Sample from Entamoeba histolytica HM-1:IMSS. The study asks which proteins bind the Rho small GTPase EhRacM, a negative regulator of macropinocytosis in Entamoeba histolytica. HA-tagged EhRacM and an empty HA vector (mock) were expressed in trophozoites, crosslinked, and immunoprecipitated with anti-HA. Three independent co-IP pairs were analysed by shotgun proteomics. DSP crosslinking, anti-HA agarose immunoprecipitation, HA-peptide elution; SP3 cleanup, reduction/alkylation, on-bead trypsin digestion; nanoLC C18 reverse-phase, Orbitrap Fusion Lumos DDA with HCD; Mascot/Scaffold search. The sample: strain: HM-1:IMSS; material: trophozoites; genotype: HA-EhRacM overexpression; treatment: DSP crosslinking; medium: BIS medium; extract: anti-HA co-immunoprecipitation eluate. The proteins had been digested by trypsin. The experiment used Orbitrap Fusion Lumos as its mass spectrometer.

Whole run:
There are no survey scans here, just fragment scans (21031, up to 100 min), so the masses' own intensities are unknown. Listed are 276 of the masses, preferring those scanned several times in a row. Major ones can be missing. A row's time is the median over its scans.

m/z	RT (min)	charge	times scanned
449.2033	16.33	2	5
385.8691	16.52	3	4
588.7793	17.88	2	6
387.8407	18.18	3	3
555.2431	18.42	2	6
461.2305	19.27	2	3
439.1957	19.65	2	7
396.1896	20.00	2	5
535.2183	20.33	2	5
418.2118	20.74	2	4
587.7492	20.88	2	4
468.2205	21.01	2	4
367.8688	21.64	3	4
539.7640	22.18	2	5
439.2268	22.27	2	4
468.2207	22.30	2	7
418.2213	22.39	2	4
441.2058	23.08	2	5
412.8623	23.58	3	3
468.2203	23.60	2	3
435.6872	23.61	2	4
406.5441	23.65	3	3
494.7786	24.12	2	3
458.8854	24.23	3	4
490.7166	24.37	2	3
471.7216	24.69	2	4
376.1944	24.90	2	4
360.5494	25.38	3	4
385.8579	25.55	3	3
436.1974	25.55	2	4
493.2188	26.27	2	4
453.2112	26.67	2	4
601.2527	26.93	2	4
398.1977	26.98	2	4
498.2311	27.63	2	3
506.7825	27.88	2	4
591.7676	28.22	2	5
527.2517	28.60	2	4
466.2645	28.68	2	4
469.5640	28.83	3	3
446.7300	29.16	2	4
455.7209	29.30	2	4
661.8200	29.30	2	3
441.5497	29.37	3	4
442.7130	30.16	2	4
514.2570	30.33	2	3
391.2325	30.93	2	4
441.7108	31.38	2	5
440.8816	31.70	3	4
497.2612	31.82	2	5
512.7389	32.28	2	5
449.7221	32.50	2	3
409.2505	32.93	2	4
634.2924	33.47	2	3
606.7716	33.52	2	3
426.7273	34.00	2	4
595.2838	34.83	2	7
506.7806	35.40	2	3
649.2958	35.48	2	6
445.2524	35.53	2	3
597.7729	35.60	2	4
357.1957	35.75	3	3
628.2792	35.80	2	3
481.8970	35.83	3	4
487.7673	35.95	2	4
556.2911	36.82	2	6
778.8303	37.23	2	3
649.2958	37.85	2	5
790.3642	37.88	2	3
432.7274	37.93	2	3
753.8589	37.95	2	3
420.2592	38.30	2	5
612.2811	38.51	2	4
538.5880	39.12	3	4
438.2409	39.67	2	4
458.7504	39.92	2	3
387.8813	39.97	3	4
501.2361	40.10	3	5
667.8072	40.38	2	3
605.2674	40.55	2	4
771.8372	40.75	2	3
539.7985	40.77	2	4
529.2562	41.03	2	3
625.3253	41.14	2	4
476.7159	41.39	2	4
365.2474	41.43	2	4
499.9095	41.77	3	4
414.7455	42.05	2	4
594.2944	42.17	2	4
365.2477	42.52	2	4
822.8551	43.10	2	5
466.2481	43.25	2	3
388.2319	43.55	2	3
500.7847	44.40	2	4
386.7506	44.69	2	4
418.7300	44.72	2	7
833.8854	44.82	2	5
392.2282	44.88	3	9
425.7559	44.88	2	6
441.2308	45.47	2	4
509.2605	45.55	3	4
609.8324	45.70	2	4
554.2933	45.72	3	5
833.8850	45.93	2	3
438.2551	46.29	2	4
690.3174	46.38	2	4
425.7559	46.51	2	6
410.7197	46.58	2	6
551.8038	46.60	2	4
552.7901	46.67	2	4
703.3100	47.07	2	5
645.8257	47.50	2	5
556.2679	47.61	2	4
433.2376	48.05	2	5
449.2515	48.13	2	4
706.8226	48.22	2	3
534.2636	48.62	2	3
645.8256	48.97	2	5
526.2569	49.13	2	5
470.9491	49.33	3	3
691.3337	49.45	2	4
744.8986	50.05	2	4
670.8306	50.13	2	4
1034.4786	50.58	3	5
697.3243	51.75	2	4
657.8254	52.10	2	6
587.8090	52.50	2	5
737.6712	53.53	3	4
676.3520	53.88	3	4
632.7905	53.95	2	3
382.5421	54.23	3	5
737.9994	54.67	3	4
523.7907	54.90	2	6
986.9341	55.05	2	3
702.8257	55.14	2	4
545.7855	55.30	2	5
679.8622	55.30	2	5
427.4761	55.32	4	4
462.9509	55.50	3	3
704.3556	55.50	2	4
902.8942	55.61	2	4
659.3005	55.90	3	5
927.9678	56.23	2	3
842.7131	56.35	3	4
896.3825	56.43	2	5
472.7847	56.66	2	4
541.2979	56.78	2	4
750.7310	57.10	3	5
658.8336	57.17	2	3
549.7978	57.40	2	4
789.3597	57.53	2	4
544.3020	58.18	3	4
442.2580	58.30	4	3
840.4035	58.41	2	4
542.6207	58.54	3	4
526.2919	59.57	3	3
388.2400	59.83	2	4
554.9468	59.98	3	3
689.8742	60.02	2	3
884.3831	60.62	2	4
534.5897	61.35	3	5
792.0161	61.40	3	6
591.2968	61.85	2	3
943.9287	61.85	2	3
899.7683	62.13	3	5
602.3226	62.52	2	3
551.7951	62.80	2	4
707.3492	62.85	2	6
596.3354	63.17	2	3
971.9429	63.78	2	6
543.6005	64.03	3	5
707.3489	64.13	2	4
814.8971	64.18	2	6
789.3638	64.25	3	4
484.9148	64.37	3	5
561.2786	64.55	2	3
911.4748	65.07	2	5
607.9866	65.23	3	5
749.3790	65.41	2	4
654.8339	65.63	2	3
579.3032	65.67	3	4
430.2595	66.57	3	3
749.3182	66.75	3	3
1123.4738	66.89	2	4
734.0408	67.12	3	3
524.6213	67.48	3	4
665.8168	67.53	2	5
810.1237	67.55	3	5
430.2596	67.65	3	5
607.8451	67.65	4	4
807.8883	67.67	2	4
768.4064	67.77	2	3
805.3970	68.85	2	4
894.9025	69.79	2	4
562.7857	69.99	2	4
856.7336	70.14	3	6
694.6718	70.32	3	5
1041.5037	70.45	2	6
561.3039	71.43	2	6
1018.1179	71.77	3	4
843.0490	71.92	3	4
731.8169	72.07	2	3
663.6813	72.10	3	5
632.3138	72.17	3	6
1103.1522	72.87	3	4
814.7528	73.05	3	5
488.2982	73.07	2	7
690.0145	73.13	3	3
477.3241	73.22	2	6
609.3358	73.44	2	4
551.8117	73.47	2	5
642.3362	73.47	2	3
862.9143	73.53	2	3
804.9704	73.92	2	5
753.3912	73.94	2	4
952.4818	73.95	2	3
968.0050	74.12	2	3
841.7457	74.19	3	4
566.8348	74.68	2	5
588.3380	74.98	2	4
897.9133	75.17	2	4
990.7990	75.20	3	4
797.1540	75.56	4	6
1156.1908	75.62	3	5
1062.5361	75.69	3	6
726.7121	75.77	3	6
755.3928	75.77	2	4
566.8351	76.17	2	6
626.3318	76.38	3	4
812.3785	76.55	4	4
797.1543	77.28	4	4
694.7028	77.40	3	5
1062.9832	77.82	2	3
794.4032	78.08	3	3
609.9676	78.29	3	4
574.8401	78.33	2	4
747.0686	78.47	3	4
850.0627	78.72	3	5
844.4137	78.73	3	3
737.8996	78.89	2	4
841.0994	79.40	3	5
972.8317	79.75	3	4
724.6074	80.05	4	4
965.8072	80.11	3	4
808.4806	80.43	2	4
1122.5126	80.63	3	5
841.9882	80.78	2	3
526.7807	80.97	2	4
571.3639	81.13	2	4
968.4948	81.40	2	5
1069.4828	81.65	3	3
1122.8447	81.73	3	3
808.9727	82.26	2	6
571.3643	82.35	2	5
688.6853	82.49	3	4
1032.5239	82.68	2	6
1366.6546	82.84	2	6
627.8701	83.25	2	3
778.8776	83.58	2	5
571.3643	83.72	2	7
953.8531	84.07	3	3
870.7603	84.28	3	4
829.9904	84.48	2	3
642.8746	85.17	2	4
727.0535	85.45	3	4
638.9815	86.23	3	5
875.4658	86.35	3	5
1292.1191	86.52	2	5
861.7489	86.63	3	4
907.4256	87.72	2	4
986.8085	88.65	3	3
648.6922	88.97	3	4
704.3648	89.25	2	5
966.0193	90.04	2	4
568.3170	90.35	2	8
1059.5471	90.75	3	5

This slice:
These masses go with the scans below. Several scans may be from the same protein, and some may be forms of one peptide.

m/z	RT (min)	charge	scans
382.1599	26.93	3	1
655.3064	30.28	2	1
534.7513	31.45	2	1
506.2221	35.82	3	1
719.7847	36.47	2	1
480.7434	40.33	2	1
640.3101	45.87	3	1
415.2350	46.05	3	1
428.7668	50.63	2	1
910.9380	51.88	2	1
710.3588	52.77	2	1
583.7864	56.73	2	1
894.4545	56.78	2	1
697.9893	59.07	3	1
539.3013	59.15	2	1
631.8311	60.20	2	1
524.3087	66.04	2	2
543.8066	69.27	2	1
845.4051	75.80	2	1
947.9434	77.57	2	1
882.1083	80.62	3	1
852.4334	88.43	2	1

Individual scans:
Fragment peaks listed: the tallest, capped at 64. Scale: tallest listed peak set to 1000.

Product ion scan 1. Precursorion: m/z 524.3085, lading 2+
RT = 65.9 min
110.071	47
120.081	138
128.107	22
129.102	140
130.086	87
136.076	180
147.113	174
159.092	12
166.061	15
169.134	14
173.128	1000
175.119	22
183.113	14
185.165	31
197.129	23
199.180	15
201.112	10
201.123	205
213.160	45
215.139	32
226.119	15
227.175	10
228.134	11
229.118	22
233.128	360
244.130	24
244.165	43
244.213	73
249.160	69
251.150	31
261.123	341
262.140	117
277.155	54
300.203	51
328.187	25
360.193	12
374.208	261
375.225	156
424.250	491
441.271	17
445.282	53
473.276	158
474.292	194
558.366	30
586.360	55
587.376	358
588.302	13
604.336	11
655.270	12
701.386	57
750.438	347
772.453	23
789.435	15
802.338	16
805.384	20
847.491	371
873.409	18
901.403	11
Proposed sequence: SLPYIVLDK (confidence 99%)
Labelled peaks: {"y1+": 147.113, "y2+": 262.140, "y3+": 375.225, "y4+": 474.292, "y5+": 587.376, "y6+": 750.438, "y7+": 847.491, "y7++": 424.250, "b2+": 201.123, "y1-H2O+": 129.102, "y1-NH3+": 130.086, "y2-H2O+": 244.130, "b2-H2O+": 183.113, "a2+": 173.128, "internal IV-CO": 185.165, "internal IV": 213.160, "internal LD": 229.118, "internal PY-CO": 233.128, "internal YI-CO": 249.160, "internal PY": 261.123, "internal YI": 277.155, "internal VLD": 328.187, "internal LPY": 374.208, "internal IVLD": 441.271, "internal PYIV": 473.276, "internal PYIVL": 586.360, "internal PYIVLD": 701.386, "imm(Y)": 136.076}

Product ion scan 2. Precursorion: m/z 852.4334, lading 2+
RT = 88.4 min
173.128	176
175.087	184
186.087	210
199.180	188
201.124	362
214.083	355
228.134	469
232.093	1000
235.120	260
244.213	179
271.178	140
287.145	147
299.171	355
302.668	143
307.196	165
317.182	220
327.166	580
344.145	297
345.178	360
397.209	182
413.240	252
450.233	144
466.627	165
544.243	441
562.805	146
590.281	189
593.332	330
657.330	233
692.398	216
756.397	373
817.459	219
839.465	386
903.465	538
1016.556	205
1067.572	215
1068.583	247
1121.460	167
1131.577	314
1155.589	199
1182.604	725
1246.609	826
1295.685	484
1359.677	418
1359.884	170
Proposed sequence: SGSLLDDLFVIM[Oxidation]SYK (confidence 99%)
Labelled peaks: {"y3+": 397.209, "y4+": 544.243, "y5+": 657.330, "y6+": 756.397, "y7+": 903.465, "y8+": 1016.556, "y9+": 1131.577, "y10+": 1246.609, "y11+": 1359.677, "b3+": 232.093, "b4+": 345.178, "y5-CH4SO+": 593.332, "y6-CH4SO+": 692.398, "y7-CH4SO+": 839.465, "y9-CH4SO+": 1067.572, "y10-CH4SO+": 1182.604, "y11-CH4SO+": 1295.685, "b3-H2O+": 214.083, "b4-H2O+": 327.166, "a4+": 317.182, "internal SL-CO": 173.128, "internal SL": 201.124, "internal LDD": 344.145, "y9-CH4SO+ iso1": 1068.583}

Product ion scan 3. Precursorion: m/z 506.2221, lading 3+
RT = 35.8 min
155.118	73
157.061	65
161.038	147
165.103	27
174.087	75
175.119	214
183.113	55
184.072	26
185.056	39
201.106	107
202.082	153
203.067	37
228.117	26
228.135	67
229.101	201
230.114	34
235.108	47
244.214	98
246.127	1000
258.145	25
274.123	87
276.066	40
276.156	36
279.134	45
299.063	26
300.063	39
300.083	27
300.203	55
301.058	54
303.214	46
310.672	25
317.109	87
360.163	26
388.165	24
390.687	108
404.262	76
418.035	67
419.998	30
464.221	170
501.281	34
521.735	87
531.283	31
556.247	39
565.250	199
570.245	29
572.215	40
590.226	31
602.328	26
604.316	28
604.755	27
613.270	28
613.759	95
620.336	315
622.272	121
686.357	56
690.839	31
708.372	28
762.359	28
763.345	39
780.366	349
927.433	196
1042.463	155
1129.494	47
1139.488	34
Proposed sequence: C[Carbamidomethyl]INSDFC[Carbamidomethyl]DTTKR (confidence 99%)
Labelled peaks: {"y1+": 175.119, "y2+": 303.214, "y3+": 404.262, "y5+": 620.336, "y5++": 310.672, "y6+": 780.366, "y6++": 390.687, "y7+": 927.433, "y7++": 464.221, "y8+": 1042.463, "y8++": 521.735, "y9+": 1129.494, "y9++": 565.250, "y10++": 622.272, "b2+": 274.123, "b3+": 388.165, "b5+": 590.226, "y5-H2O+": 602.328, "y6-H2O+": 762.359, "y6-NH3+": 763.345, "y9-H2O++": 556.247, "y10-H2O++": 613.270, "y10-NH3++": 613.759, "b5-H2O+": 572.215, "a2+": 246.127, "internal NS-CO": 174.087, "internal NS-H2O": 184.072, "internal SD-H2O": 185.056, "internal NS": 202.082, "internal SD": 203.067, "internal IN": 228.135, "internal C[Carbamidomethyl]D": 276.066, "internal NSD": 317.109}

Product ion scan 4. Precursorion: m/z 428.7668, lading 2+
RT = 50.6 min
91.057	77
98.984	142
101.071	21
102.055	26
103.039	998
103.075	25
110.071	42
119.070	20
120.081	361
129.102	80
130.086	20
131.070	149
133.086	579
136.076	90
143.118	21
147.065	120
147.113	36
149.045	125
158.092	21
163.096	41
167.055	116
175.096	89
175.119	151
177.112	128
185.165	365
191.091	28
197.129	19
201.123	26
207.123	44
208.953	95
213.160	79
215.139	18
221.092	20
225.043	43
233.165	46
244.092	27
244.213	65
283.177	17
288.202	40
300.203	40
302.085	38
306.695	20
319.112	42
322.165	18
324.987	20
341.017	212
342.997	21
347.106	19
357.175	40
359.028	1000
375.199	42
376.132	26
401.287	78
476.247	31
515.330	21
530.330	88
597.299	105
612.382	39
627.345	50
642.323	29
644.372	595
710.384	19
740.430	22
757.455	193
Proposed sequence: VLNELIR (confidence 99%)
Labelled peaks: {"y1+": 175.119, "y2+": 288.202, "y3+": 401.287, "y4+": 530.330, "y5+": 644.372, "y6+": 757.455, "b2+": 213.160, "y1-NH3+": 158.092, "y5-NH3+": 627.345, "y6-NH3+": 740.430, "a2+": 185.165, "internal LNE": 357.175, "imm(E)": 102.055}

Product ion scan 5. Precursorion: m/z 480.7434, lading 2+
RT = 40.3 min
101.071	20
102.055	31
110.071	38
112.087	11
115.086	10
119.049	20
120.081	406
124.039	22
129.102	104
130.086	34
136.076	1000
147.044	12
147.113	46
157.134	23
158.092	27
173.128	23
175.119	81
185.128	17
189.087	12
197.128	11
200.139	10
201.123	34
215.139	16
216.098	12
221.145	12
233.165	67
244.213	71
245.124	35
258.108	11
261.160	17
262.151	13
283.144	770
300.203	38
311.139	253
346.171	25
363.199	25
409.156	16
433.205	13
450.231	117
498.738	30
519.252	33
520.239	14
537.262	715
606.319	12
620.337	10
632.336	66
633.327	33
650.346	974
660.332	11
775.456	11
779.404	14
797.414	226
Proposed sequence: YFISSTSR (confidence 99%)
Labelled peaks: {"y1+": 175.119, "y2+": 262.151, "y3+": 363.199, "y4+": 450.231, "y5+": 537.262, "y6+": 650.346, "y7+": 797.414, "b2+": 311.139, "y1-NH3+": 158.092, "y2-NH3+": 245.124, "y3-NH3+": 346.171, "y4-NH3+": 433.205, "y5-H2O+": 519.252, "y5-NH3+": 520.239, "y6-H2O+": 632.336, "y7-H2O+": 779.404, "a2+": 283.144, "internal IS-CO": 173.128, "internal ST": 189.087, "internal IS": 201.123, "internal FI-CO": 233.165, "internal FI": 261.160, "imm(R-NH3)": 112.087, "imm(F)": 120.081, "imm(Y)": 136.076}

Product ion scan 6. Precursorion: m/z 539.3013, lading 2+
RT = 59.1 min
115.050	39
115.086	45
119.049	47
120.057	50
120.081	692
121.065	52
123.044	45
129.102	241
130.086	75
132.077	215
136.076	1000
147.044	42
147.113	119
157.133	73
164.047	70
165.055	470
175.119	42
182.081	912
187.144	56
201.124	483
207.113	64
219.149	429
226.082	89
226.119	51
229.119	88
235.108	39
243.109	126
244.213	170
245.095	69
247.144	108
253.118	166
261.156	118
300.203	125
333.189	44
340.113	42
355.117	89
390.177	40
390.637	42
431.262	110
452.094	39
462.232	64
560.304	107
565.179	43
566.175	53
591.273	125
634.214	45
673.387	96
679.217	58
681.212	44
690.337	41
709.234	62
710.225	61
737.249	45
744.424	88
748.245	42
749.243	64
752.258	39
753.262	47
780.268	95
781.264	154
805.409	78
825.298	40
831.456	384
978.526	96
Proposed sequence: VFSALEGLNK (confidence 99%)
Labelled peaks: {"y1+": 147.113, "y2+": 261.156, "y4+": 431.262, "y5+": 560.304, "y6+": 673.387, "y7+": 744.424, "y8+": 831.456, "y9+": 978.526, "b2+": 247.144, "y1-H2O+": 129.102, "y1-NH3+": 130.086, "a2+": 219.149, "imm(F)": 120.081}

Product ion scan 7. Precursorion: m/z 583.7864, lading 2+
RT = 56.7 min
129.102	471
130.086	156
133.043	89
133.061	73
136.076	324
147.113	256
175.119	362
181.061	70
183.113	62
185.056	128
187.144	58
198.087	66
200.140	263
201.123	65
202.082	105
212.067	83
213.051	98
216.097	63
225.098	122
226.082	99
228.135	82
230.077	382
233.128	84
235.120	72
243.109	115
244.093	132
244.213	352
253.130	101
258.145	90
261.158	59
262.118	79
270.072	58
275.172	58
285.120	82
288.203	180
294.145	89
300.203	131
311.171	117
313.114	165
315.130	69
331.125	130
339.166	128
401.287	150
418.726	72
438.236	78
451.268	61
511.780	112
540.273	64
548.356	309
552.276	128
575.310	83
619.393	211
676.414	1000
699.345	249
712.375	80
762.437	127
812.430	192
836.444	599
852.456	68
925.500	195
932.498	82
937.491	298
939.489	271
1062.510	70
Proposed sequence: DNTC[Carbamidomethyl]GAFIIR (confidence 99%)
Labelled peaks: {"y1+": 175.119, "y2+": 288.203, "y3+": 401.287, "y4+": 548.356, "y5+": 619.393, "y6+": 676.414, "y7+": 836.444, "y7++": 418.726, "y8+": 937.491, "b2+": 230.077, "b3+": 331.125, "b2-H2O+": 212.067, "b2-NH3+": 213.051, "b3-H2O+": 313.114, "a2+": 202.082, "internal NT-H2O": 198.087, "internal NT": 216.097, "internal FI": 261.158, "imm(C(cam))": 133.043}

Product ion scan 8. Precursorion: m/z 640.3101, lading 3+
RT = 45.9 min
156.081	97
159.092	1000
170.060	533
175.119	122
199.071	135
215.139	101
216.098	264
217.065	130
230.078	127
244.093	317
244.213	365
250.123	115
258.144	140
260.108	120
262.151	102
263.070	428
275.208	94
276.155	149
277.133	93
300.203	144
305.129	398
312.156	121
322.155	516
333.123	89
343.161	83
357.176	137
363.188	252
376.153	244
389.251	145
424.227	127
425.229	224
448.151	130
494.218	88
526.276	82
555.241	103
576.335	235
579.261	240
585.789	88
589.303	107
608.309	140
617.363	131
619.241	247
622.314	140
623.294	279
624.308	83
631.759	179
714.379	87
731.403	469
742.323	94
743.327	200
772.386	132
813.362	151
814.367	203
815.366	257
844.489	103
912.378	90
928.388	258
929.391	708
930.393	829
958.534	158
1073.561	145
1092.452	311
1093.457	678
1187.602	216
Proposed sequence: M[Oxidation]DINEINDNINEVNKK (confidence 99%)
Labelled peaks: {"y2+": 275.208, "y3+": 389.251, "y5+": 617.363, "y6+": 731.403, "y7+": 844.489, "y8+": 958.534, "y9+": 1073.561, "y10+": 1187.602, "y13++": 772.386, "b2+": 263.070, "b3+": 376.153, "b5+": 619.241, "y6-NH3+": 714.379, "y10-NH3++": 585.789, "b2-CH4SO+": 199.071, "b3-CH4SO+": 312.156, "b5-CH4SO+": 555.241}
Further peaks fit a co-eluting peptide: WYDAYSESEK, 2+, precursor 639.27. Ions: y2+ 276.155, y3+ 363.188, y5+ 579.261, y6+ 742.323, y7+ 813.362, y8+ 928.388

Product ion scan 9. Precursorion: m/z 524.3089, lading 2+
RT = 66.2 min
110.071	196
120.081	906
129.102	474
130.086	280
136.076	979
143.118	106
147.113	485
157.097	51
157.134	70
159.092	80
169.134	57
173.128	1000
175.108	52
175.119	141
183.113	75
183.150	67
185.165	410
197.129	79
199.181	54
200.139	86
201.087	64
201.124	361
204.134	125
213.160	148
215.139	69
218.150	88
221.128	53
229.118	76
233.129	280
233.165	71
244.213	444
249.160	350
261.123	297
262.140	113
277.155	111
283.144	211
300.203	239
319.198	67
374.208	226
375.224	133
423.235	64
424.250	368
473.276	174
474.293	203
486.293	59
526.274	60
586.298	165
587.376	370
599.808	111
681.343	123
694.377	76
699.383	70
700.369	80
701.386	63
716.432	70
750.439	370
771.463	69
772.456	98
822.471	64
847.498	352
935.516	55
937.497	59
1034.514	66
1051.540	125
Same precursor as scan 1 and at about the same time. The peaks in common include scan 1's y1+, y2+, y3+, y4+, y5+, y6+, y7+ and y7++.
Proposed sequence: SLPYIVLDK (confidence 99%)
Labelled peaks: {"y1+": 147.113, "y2+": 262.140, "y3+": 375.224, "y4+": 474.293, "y5+": 587.376, "y6+": 750.439, "y7+": 847.498, "y7++": 424.250, "b2+": 201.124, "y1-H2O+": 129.102, "y1-NH3+": 130.086, "b2-H2O+": 183.113, "a2+": 173.128, "internal LD": 229.118, "internal PY-CO": 233.129, "internal YI-CO": 249.160, "internal PY": 261.123, "internal YI": 277.155, "internal LPY": 374.208, "internal PYIV": 473.276, "internal PYIVLD": 701.386, "imm(Y)": 136.076}
Further peaks fit a co-eluting peptide: VIYFNDKDLFTAK, 3+, precursor 525.28. Ions: b2+ 213.160, y2+ 218.150, y3+ 319.198, y6+ 694.377, y7+ 822.471, y8+ 937.497, y9+ 1051.540

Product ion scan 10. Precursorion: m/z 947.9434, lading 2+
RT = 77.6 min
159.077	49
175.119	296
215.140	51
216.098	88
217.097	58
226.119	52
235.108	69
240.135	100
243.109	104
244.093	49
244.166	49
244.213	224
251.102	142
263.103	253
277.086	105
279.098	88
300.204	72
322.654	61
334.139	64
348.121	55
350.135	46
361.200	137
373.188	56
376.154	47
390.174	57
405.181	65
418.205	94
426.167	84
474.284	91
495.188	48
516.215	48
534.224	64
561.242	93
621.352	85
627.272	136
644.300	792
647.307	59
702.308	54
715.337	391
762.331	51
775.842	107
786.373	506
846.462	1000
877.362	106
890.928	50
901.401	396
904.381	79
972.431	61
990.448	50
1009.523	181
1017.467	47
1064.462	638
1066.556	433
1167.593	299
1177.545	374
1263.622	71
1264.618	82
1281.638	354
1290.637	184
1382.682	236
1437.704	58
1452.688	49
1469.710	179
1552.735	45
Proposed sequence: FDYSTNTGYPQFLWR (confidence 99%)
Labelled peaks: {"y1+": 175.119, "y2+": 361.200, "y3+": 474.284, "y4+": 621.352, "y6+": 846.462, "y7+": 1009.523, "y8+": 1066.556, "y9+": 1167.593, "y10+": 1281.638, "y11+": 1382.682, "y12+": 1469.710, "b2+": 263.103, "b3+": 426.167, "y10-H2O+": 1263.622, "y10-NH3+": 1264.618, "y12-NH3+": 1452.688, "b4-H2O+": 495.188, "a2+": 235.108, "internal PQF": 373.188}

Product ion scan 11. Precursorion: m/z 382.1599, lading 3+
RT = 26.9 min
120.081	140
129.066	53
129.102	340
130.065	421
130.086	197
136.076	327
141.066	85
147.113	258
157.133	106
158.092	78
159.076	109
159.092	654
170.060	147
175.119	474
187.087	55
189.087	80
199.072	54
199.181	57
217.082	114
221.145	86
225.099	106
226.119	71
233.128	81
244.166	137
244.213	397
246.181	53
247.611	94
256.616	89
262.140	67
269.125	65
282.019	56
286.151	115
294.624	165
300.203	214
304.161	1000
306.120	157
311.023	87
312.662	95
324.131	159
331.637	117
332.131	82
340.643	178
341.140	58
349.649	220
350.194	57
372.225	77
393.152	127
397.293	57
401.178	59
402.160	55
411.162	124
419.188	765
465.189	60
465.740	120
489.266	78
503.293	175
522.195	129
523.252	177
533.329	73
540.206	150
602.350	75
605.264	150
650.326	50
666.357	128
Proposed sequence: GEHSEWDER (confidence 99%)
Labelled peaks: {"y1+": 175.119, "y2+": 304.161, "y3+": 419.188, "y4+": 605.264, "b3+": 324.131, "b4+": 411.162, "b5+": 540.206, "y1-NH3+": 158.092, "y2-H2O+": 286.151, "y3-H2O+": 401.178, "y3-NH3+": 402.160, "y4-NH3++": 294.624, "b3-H2O+": 306.120, "b4-H2O+": 393.152, "b5-H2O+": 522.195, "a2+": 159.076, "internal SE-CO": 189.087, "internal SE-H2O": 199.072, "internal SE": 217.082, "internal HS": 225.099, "imm(W)": 159.092}

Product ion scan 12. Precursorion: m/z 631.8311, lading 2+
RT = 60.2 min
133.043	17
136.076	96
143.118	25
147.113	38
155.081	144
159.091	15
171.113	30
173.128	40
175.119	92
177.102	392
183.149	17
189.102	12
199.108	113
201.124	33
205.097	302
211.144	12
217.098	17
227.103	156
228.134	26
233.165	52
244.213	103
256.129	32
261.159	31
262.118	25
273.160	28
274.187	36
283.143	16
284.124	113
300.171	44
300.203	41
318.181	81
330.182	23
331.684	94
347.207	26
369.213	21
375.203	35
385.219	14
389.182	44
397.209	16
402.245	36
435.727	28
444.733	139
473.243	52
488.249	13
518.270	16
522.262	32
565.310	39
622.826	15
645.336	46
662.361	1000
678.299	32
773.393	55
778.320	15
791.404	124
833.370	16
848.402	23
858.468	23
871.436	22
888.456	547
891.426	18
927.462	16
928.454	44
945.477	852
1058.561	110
Proposed sequence: GFLGPEPYQVR (confidence 99%)
Labelled peaks: {"y1+": 175.119, "y2+": 274.187, "y3+": 402.245, "y4+": 565.310, "y5+": 662.361, "y5++": 331.684, "y6+": 791.404, "y7+": 888.456, "y7++": 444.733, "y8+": 945.477, "y8++": 473.243, "y9+": 1058.561, "b2+": 205.097, "b3+": 318.181, "b4+": 375.203, "y3-NH3+": 385.219, "y5-NH3+": 645.336, "y6-H2O+": 773.393, "y7-NH3+": 871.436, "y7-H2O++": 435.727, "y8-H2O+": 927.462, "y8-NH3+": 928.454, "b3-H2O+": 300.171, "a2+": 177.102, "a4+": 347.207, "parent-H2O++": 622.826, "internal LG-CO": 143.118, "internal GP": 155.081, "internal LG": 171.113, "internal PE-CO": 199.108, "internal PE": 227.103, "internal QV": 228.134, "internal FL-CO": 233.165, "internal FL": 261.159, "internal GPE": 284.124, "internal PYQ": 389.182, "internal LGPE": 397.209, "internal PYQV": 488.249, "imm(Y)": 136.076}

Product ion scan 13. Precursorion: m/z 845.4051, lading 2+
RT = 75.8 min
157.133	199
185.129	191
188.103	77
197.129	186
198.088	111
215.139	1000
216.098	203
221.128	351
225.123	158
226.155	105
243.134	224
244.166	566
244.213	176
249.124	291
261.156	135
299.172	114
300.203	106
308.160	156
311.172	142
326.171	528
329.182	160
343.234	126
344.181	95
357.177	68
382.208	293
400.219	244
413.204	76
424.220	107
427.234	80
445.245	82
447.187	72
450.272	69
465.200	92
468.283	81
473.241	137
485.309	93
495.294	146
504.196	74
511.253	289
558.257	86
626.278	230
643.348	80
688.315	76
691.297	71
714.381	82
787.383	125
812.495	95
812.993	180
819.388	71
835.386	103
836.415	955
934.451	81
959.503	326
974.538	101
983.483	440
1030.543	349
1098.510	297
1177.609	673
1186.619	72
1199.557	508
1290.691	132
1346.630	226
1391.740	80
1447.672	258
Proposed sequence: EITFTDFPLDSYNK (confidence 99%)
Labelled peaks: {"y2+": 261.156, "y3+": 424.220, "y4+": 511.253, "y5+": 626.278, "y7+": 836.415, "y8+": 983.483, "y9+": 1098.510, "y10+": 1199.557, "y11+": 1346.630, "y12+": 1447.672, "b2+": 243.134, "b3+": 344.181, "y7-NH3+": 819.388, "b2-H2O+": 225.123, "b3-H2O+": 326.171, "b4-H2O+": 473.241, "a2+": 215.139, "internal TF-CO": 221.128, "internal TF": 249.124, "internal PLDS": 413.204, "internal TFTD": 465.200}
Further peaks fit a co-eluting peptide: ALNTLFALSSEAEVPK, 2+, precursor 845.46. Ions: b2+ 185.129, y2+ 244.166, b3+ 299.172, y3+ 343.234, b4+ 400.219, y9+ 959.503, y10+ 1030.543, y11+ 1177.609, y12+ 1290.691, y13+ 1391.740

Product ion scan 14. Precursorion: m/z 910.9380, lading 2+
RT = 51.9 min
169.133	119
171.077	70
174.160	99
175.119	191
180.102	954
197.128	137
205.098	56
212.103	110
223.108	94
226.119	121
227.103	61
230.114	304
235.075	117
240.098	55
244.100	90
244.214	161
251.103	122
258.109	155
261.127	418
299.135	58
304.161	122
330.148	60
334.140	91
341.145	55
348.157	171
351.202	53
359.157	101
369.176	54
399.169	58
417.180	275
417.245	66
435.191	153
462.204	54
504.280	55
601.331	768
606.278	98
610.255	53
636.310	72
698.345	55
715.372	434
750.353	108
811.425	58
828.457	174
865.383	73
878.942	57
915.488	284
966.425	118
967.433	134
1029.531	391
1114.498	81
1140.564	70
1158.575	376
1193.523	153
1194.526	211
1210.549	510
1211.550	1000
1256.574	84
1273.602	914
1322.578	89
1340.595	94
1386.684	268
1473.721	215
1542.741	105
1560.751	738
Proposed sequence: IM[Oxidation]SSIDENSINPSIER (confidence 99%)
Labelled peaks: {"y1+": 175.119, "y2+": 304.161, "y3+": 417.245, "y4+": 504.280, "y5+": 601.331, "y6+": 715.372, "y7+": 828.457, "y8+": 915.488, "y9+": 1029.531, "y10+": 1158.575, "y11+": 1273.602, "y12+": 1386.684, "y13+": 1473.721, "y14+": 1560.751, "b2+": 261.127, "b3+": 348.157, "b4+": 435.191, "y6-NH3+": 698.345, "y7-NH3+": 811.425, "y10-H2O+": 1140.564, "y11-NH3+": 1256.574, "y14-H2O+": 1542.741, "b2-CH4SO+": 197.128, "b3-H2O+": 330.148, "b4-H2O+": 417.180, "parent-CH4SO++": 878.942, "internal NP": 212.103, "internal M[Oxidation]S": 235.075, "internal NPS": 299.135}
Further peaks fit a co-eluting peptide: YSTQEPFTDNNGNGFK, 2+, precursor 909.90. Ions: b2+ 251.103, y3+ 351.202, y6+ 636.310, y7+ 750.353, y8+ 865.383, y9+ 966.425, y11+ 1210.549

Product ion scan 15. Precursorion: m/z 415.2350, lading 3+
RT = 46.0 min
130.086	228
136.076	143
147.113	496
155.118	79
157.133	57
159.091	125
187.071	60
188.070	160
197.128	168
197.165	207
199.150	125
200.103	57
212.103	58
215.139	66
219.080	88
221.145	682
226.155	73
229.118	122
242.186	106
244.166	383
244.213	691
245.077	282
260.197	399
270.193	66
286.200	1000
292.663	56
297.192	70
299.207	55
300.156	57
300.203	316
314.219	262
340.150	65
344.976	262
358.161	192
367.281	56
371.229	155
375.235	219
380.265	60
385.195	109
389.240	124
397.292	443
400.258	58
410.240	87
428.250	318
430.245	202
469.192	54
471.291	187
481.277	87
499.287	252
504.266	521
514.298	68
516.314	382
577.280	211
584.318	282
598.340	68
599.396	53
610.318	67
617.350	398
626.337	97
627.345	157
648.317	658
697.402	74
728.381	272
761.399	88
Proposed sequence: ELQKEINEIK (confidence 80%) or something unlisted (confidence 20%)
Labelled peaks: {"y1+": 147.113, "y2+": 260.197, "y3+": 389.240, "b4+": 499.287, "y1-NH3+": 130.086, "y2-H2O+": 242.186, "y3-H2O+": 371.229, "y6-NH3+": 728.381, "y7-H2O++": 428.250, "b4-H2O+": 481.277, "b5-H2O+": 610.318, "a2+": 215.139, "a4+": 471.291}

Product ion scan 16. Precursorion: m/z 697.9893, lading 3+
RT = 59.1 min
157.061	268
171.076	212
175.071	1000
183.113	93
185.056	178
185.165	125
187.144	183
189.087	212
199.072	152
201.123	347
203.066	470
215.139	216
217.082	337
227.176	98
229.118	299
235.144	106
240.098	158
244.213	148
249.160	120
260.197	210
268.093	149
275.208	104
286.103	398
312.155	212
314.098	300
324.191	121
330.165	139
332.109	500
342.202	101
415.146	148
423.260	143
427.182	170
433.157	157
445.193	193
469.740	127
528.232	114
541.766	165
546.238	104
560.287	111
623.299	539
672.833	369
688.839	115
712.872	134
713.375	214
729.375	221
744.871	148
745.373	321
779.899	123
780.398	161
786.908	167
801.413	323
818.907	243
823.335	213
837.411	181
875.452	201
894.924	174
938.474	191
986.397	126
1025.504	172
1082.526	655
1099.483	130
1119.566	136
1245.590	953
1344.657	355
Proposed sequence: DSTDDTLVYGSHSYQYLK (confidence 99%)
Labelled peaks: {"y2+": 260.197, "y3+": 423.260, "y6+": 801.413, "y7+": 938.474, "y7++": 469.740, "y8+": 1025.504, "y9+": 1082.526, "y9++": 541.766, "y10+": 1245.590, "y10++": 623.299, "y11+": 1344.657, "y11++": 672.833, "y12++": 729.375, "y13++": 779.899, "y14++": 837.411, "y15++": 894.924, "b2+": 203.066, "b2-H2O+": 185.056, "b3-H2O+": 286.103, "a2+": 175.071, "internal ST-H2O": 171.076, "internal TL-CO": 187.144, "internal ST": 189.087, "internal TD-H2O": 199.072, "internal TL": 215.139, "internal TD": 217.082, "internal DTL-H2O": 312.155, "internal TDD-H2O": 314.098, "internal DTL": 330.165, "internal TDD": 332.109, "internal TDDT": 433.157, "internal DDTL": 445.193, "y13++ iso1": 780.398}

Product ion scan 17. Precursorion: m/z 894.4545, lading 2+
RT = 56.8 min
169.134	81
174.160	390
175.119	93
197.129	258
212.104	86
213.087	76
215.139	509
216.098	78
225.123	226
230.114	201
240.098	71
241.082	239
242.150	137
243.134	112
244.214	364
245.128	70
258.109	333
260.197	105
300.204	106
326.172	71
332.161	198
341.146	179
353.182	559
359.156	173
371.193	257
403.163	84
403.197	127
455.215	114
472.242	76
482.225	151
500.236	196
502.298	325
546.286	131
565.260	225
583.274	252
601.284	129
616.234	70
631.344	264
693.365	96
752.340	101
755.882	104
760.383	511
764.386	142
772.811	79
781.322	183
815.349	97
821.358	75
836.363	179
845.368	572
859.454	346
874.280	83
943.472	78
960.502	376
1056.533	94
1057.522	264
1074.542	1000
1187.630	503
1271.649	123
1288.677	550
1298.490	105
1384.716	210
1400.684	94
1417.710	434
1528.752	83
Proposed sequence: ELQETINTVEENQIK (confidence 99%)
Labelled peaks: {"y2+": 260.197, "y4+": 502.298, "y5+": 631.344, "y6+": 760.383, "y7+": 859.454, "y8+": 960.502, "y9+": 1074.542, "y10+": 1187.630, "y11+": 1288.677, "y12+": 1417.710, "b2+": 243.134, "b3+": 371.193, "b4+": 500.236, "b5+": 601.284, "y8-NH3+": 943.472, "y8-NH3++": 472.242, "y9-H2O+": 1056.533, "y9-NH3+": 1057.522, "y11-NH3+": 1271.649, "y12-NH3+": 1400.684, "y13-NH3+": 1528.752, "y13-H2O++": 764.386, "b2-H2O+": 225.123, "b3-H2O+": 353.182, "b4-H2O+": 482.225, "b5-H2O+": 583.274, "a2+": 215.139, "internal NT": 216.098, "internal QE-CO": 230.114, "internal QE-H2O": 240.098, "internal LQ": 242.150, "internal QE": 258.109, "internal QET-H2O": 341.146, "internal QET": 359.156}

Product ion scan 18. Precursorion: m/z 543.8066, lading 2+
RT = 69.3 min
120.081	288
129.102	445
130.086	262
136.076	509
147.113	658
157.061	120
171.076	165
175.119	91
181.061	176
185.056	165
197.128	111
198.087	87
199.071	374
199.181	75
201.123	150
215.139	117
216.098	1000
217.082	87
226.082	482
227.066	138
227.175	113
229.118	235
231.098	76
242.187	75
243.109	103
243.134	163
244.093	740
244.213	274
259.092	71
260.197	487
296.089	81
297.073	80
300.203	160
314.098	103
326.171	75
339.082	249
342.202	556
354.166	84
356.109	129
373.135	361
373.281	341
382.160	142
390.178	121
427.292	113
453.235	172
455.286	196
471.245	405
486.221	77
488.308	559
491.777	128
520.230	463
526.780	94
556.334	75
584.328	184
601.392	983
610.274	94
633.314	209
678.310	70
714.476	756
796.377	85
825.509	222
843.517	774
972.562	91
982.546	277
Proposed sequence: NEEIIDILK (confidence 99%)
Labelled peaks: {"y1+": 147.113, "y2+": 260.197, "y3+": 373.281, "y4+": 488.308, "y5+": 601.392, "y6+": 714.476, "y7+": 843.517, "y8+": 972.562, "b2+": 244.093, "b3+": 373.135, "b4+": 486.221, "y1-H2O+": 129.102, "y1-NH3+": 130.086, "y2-H2O+": 242.187, "y7-H2O+": 825.509, "b2-H2O+": 226.082, "b2-NH3+": 227.066, "b3-NH3+": 356.109, "a2+": 216.098, "internal II-CO": 199.181, "internal ID-CO": 201.123, "internal EI-CO": 215.139, "internal II": 227.175, "internal ID": 229.118, "internal EE-CO": 231.098, "internal EI": 243.134, "internal EE": 259.092, "internal IID": 342.202, "internal IIDI": 455.286, "internal EIID": 471.245}
Further peaks fit a co-eluting peptide: NQFISTAAYLGQC[Carbamidomethyl]R, 3+, precursor 543.60. Ions: y1+ 175.119, b2+ 243.109, b3+ 390.178, y4+ 520.230, y5+ 633.314, y6+ 796.377

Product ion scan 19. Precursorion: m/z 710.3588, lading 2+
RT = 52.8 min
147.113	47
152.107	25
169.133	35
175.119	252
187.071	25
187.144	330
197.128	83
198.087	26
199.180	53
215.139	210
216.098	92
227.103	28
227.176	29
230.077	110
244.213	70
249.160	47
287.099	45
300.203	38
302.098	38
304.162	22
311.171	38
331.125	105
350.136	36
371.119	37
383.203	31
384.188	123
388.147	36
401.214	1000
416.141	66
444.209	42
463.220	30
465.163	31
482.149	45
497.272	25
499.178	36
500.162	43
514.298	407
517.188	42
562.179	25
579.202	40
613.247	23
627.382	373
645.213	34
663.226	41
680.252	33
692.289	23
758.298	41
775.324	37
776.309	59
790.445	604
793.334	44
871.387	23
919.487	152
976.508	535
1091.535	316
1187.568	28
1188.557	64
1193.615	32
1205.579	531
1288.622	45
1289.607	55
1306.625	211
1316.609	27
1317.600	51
Proposed sequence: ITNDGEYIIPER (confidence 99%)
Labelled peaks: {"y1+": 175.119, "y2+": 304.162, "y3+": 401.214, "y4+": 514.298, "y5+": 627.382, "y6+": 790.445, "y7+": 919.487, "y8+": 976.508, "y9+": 1091.535, "y10+": 1205.579, "y11+": 1306.625, "b2+": 215.139, "b4+": 444.209, "b7+": 793.334, "y3-H2O+": 383.203, "y3-NH3+": 384.188, "y4-NH3+": 497.272, "y10-H2O+": 1187.568, "y10-NH3+": 1188.557, "y11-H2O+": 1288.622, "y11-NH3+": 1289.607, "b2-H2O+": 197.128, "b3-H2O+": 311.171, "b6-NH3+": 613.247, "b7-H2O+": 775.324, "b7-NH3+": 776.309, "a2+": 187.144, "internal GE": 187.071, "internal TN-H2O": 198.087, "internal II-CO": 199.180, "internal TN": 216.098, "internal PE": 227.103, "internal II": 227.176, "internal ND": 230.077, "internal NDG": 287.099, "internal DGE": 302.098, "internal TND": 331.125, "internal GEY": 350.136, "internal TNDG": 388.147, "internal NDGE": 416.141, "internal GEYI": 463.220, "internal DGEY": 465.163}

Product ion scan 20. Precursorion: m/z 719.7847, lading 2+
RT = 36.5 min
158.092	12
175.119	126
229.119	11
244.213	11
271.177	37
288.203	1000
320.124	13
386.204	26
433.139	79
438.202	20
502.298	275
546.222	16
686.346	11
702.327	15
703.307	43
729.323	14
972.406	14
Proposed sequence: DGFM[Oxidation]NEYQGSM[Oxidation]K (confidence 90%)
Labelled peaks: {"y4+": 438.202, "y6+": 729.323, "y8+": 972.406, "b3+": 320.124}

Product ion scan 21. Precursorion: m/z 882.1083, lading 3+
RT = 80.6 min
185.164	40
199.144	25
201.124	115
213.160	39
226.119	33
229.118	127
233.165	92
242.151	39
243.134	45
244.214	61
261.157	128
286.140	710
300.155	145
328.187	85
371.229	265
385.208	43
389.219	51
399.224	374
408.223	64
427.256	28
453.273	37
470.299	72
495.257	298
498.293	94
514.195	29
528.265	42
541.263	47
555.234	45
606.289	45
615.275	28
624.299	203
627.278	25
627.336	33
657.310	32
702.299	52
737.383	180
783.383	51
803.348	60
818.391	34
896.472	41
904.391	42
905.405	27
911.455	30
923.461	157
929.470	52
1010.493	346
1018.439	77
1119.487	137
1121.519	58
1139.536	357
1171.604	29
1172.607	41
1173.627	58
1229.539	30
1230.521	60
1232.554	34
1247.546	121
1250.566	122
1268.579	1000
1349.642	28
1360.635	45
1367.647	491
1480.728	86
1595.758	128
Proposed sequence: FIQPIDSQIELIQTNTTFC[Carbamidomethyl]GYR (confidence 90%)
Labelled peaks: {"y4+": 555.234, "y5+": 702.299, "y6+": 803.348, "y7+": 904.391, "y8+": 1018.439, "y9+": 1119.487, "y10+": 1247.546, "y11+": 1360.635, "b2+": 261.157, "b3+": 389.219, "b8+": 929.470, "b10+": 1171.604, "y10-H2O+": 1229.539, "y10-NH3+": 1230.521, "y10-H2O++": 615.275, "b8-H2O+": 911.455, "a2+": 233.165, "b10+ iso1": 1172.607}

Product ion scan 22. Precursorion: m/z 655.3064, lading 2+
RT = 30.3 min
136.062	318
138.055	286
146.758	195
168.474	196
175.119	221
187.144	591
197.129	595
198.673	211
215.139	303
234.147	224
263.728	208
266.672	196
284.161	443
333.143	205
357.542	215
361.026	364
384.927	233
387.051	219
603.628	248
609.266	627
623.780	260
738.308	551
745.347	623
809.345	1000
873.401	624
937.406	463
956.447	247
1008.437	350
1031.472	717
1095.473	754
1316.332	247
Proposed sequence: LTSAQAESM[Oxidation]AER (confidence 99%)
Labelled peaks: {"y1+": 175.119, "y5+": 609.266, "y6+": 738.308, "y7+": 809.345, "y8+": 937.406, "y9+": 1008.437, "y10+": 1095.473, "b2+": 215.139, "y7-CH4SO+": 745.347, "y8-CH4SO+": 873.401, "y10-CH4SO+": 1031.472, "b2-H2O+": 197.129, "b3-H2O+": 284.161, "a2+": 187.144}

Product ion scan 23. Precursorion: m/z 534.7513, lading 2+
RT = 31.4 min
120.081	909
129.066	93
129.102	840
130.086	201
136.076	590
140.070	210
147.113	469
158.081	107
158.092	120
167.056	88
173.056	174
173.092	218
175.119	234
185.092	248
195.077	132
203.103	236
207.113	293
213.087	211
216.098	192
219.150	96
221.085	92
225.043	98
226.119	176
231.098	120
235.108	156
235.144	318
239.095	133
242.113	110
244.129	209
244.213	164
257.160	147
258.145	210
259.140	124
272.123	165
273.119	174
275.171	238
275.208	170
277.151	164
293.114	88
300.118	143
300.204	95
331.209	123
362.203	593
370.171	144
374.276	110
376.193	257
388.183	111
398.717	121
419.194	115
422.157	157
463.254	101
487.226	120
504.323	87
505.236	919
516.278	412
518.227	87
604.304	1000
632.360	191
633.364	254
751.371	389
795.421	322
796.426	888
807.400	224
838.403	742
Proposed sequence: ETSFVENSR (confidence 99%)
Labelled peaks: {"y1+": 175.119, "y3+": 376.193, "y4+": 505.236, "y5+": 604.304, "y6+": 751.371, "y7+": 838.403, "b2+": 231.098, "y1-NH3+": 158.092, "y4-H2O+": 487.226, "b2-H2O+": 213.087, "b3-H2O+": 300.118, "a2+": 203.103, "imm(F)": 120.081}

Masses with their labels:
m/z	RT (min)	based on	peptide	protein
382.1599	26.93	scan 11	GEHSEWDER	Peptidase C1A papain C-terminal domain-containing protein (C4LWX8)
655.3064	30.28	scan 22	LTSAQAESM[Oxidation]AER	Uncharacterized protein (C4M6C3)
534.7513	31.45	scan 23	ETSFVENSR	Uncharacterized protein (C4LY09)
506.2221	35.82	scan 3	C[Carbamidomethyl]INSDFC[Carbamidomethyl]DTTKR	Peptidase C1A papain C-terminal domain-containing protein (C4LWX8)
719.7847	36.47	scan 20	DGFM[Oxidation]NEYQGSM[Oxidation]K	Uncharacterized protein (C4LY09)
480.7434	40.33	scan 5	YFISSTSR	Peptidase C1A papain C-terminal domain-containing protein (C4LWX8)
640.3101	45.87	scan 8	M[Oxidation]DINEINDNINEVNKK	Uncharacterized protein (C4LY09)
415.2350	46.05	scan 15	ELQKEINEIK (uncertain)	Uncharacterized protein (C4LY09), if the peptide is right
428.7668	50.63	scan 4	VLNELIR	Uncharacterized protein (C4LY09)
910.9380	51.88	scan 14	IM[Oxidation]SSIDENSINPSIER	Uncharacterized protein (C4M6C3)
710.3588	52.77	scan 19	ITNDGEYIIPER	Peptidase C1A papain C-terminal domain-containing protein (C4LWX8)
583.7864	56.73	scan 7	DNTC[Carbamidomethyl]GAFIIR	Peptidase C1A papain C-terminal domain-containing protein (C4LWX8)
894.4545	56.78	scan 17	ELQETINTVEENQIK	Uncharacterized protein (C4LY09)
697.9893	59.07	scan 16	DSTDDTLVYGSHSYQYLK	Peptidase C1A papain C-terminal domain-containing protein (C4LWX8)
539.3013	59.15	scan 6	VFSALEGLNK	Uncharacterized protein (C4LY09)
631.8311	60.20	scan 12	GFLGPEPYQVR	Peptidase C1A papain C-terminal domain-containing protein (C4LWX8)
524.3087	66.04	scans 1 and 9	SLPYIVLDK	Peptidase C1A papain C-terminal domain-containing protein (C4LWX8)
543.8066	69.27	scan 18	NEEIIDILK	Uncharacterized protein (C4LY09)
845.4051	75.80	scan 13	EITFTDFPLDSYNK	Peptidase C1A papain C-terminal domain-containing protein (C4LWX8)
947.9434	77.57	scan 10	FDYSTNTGYPQFLWR	Peptidase C1A papain C-terminal domain-containing protein (C4LWX8)
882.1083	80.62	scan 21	FIQPIDSQIELIQTNTTFC[Carbamidomethyl]GYR	Peptidase C1A papain C-terminal domain-containing protein (C4LWX8)
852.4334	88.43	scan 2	SGSLLDDLFVIM[Oxidation]SYK	Uncharacterized protein (C4LY09)

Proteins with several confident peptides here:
- Scans 1, 3, 5, 7, 9, 10, 11, 12, 13, 16, 19 and 21: 11 peptides of Peptidase C1A papain C-terminal domain-containing protein (EHI_127030, C4LWX8). These scans cover residues 102-116, 227-238, 261-297, 355-374, 399-443 and 490-500 of its 503 residues.
- Scans 2, 4, 6, 8, 17, 18, 20 and 23: 8 peptides of Uncharacterized protein (EHI_035820, C4LY09). These scans cover residues 35-49, 53-74, 122-130, 223-231, 289-304 and 337-358 of its 700 residues. Scan 15 may belong here too.
- Scans 14 and 22: 2 peptides of Uncharacterized protein (EHI_099350, C4M6C3). These scans cover residues 55-82 of its 219 residues.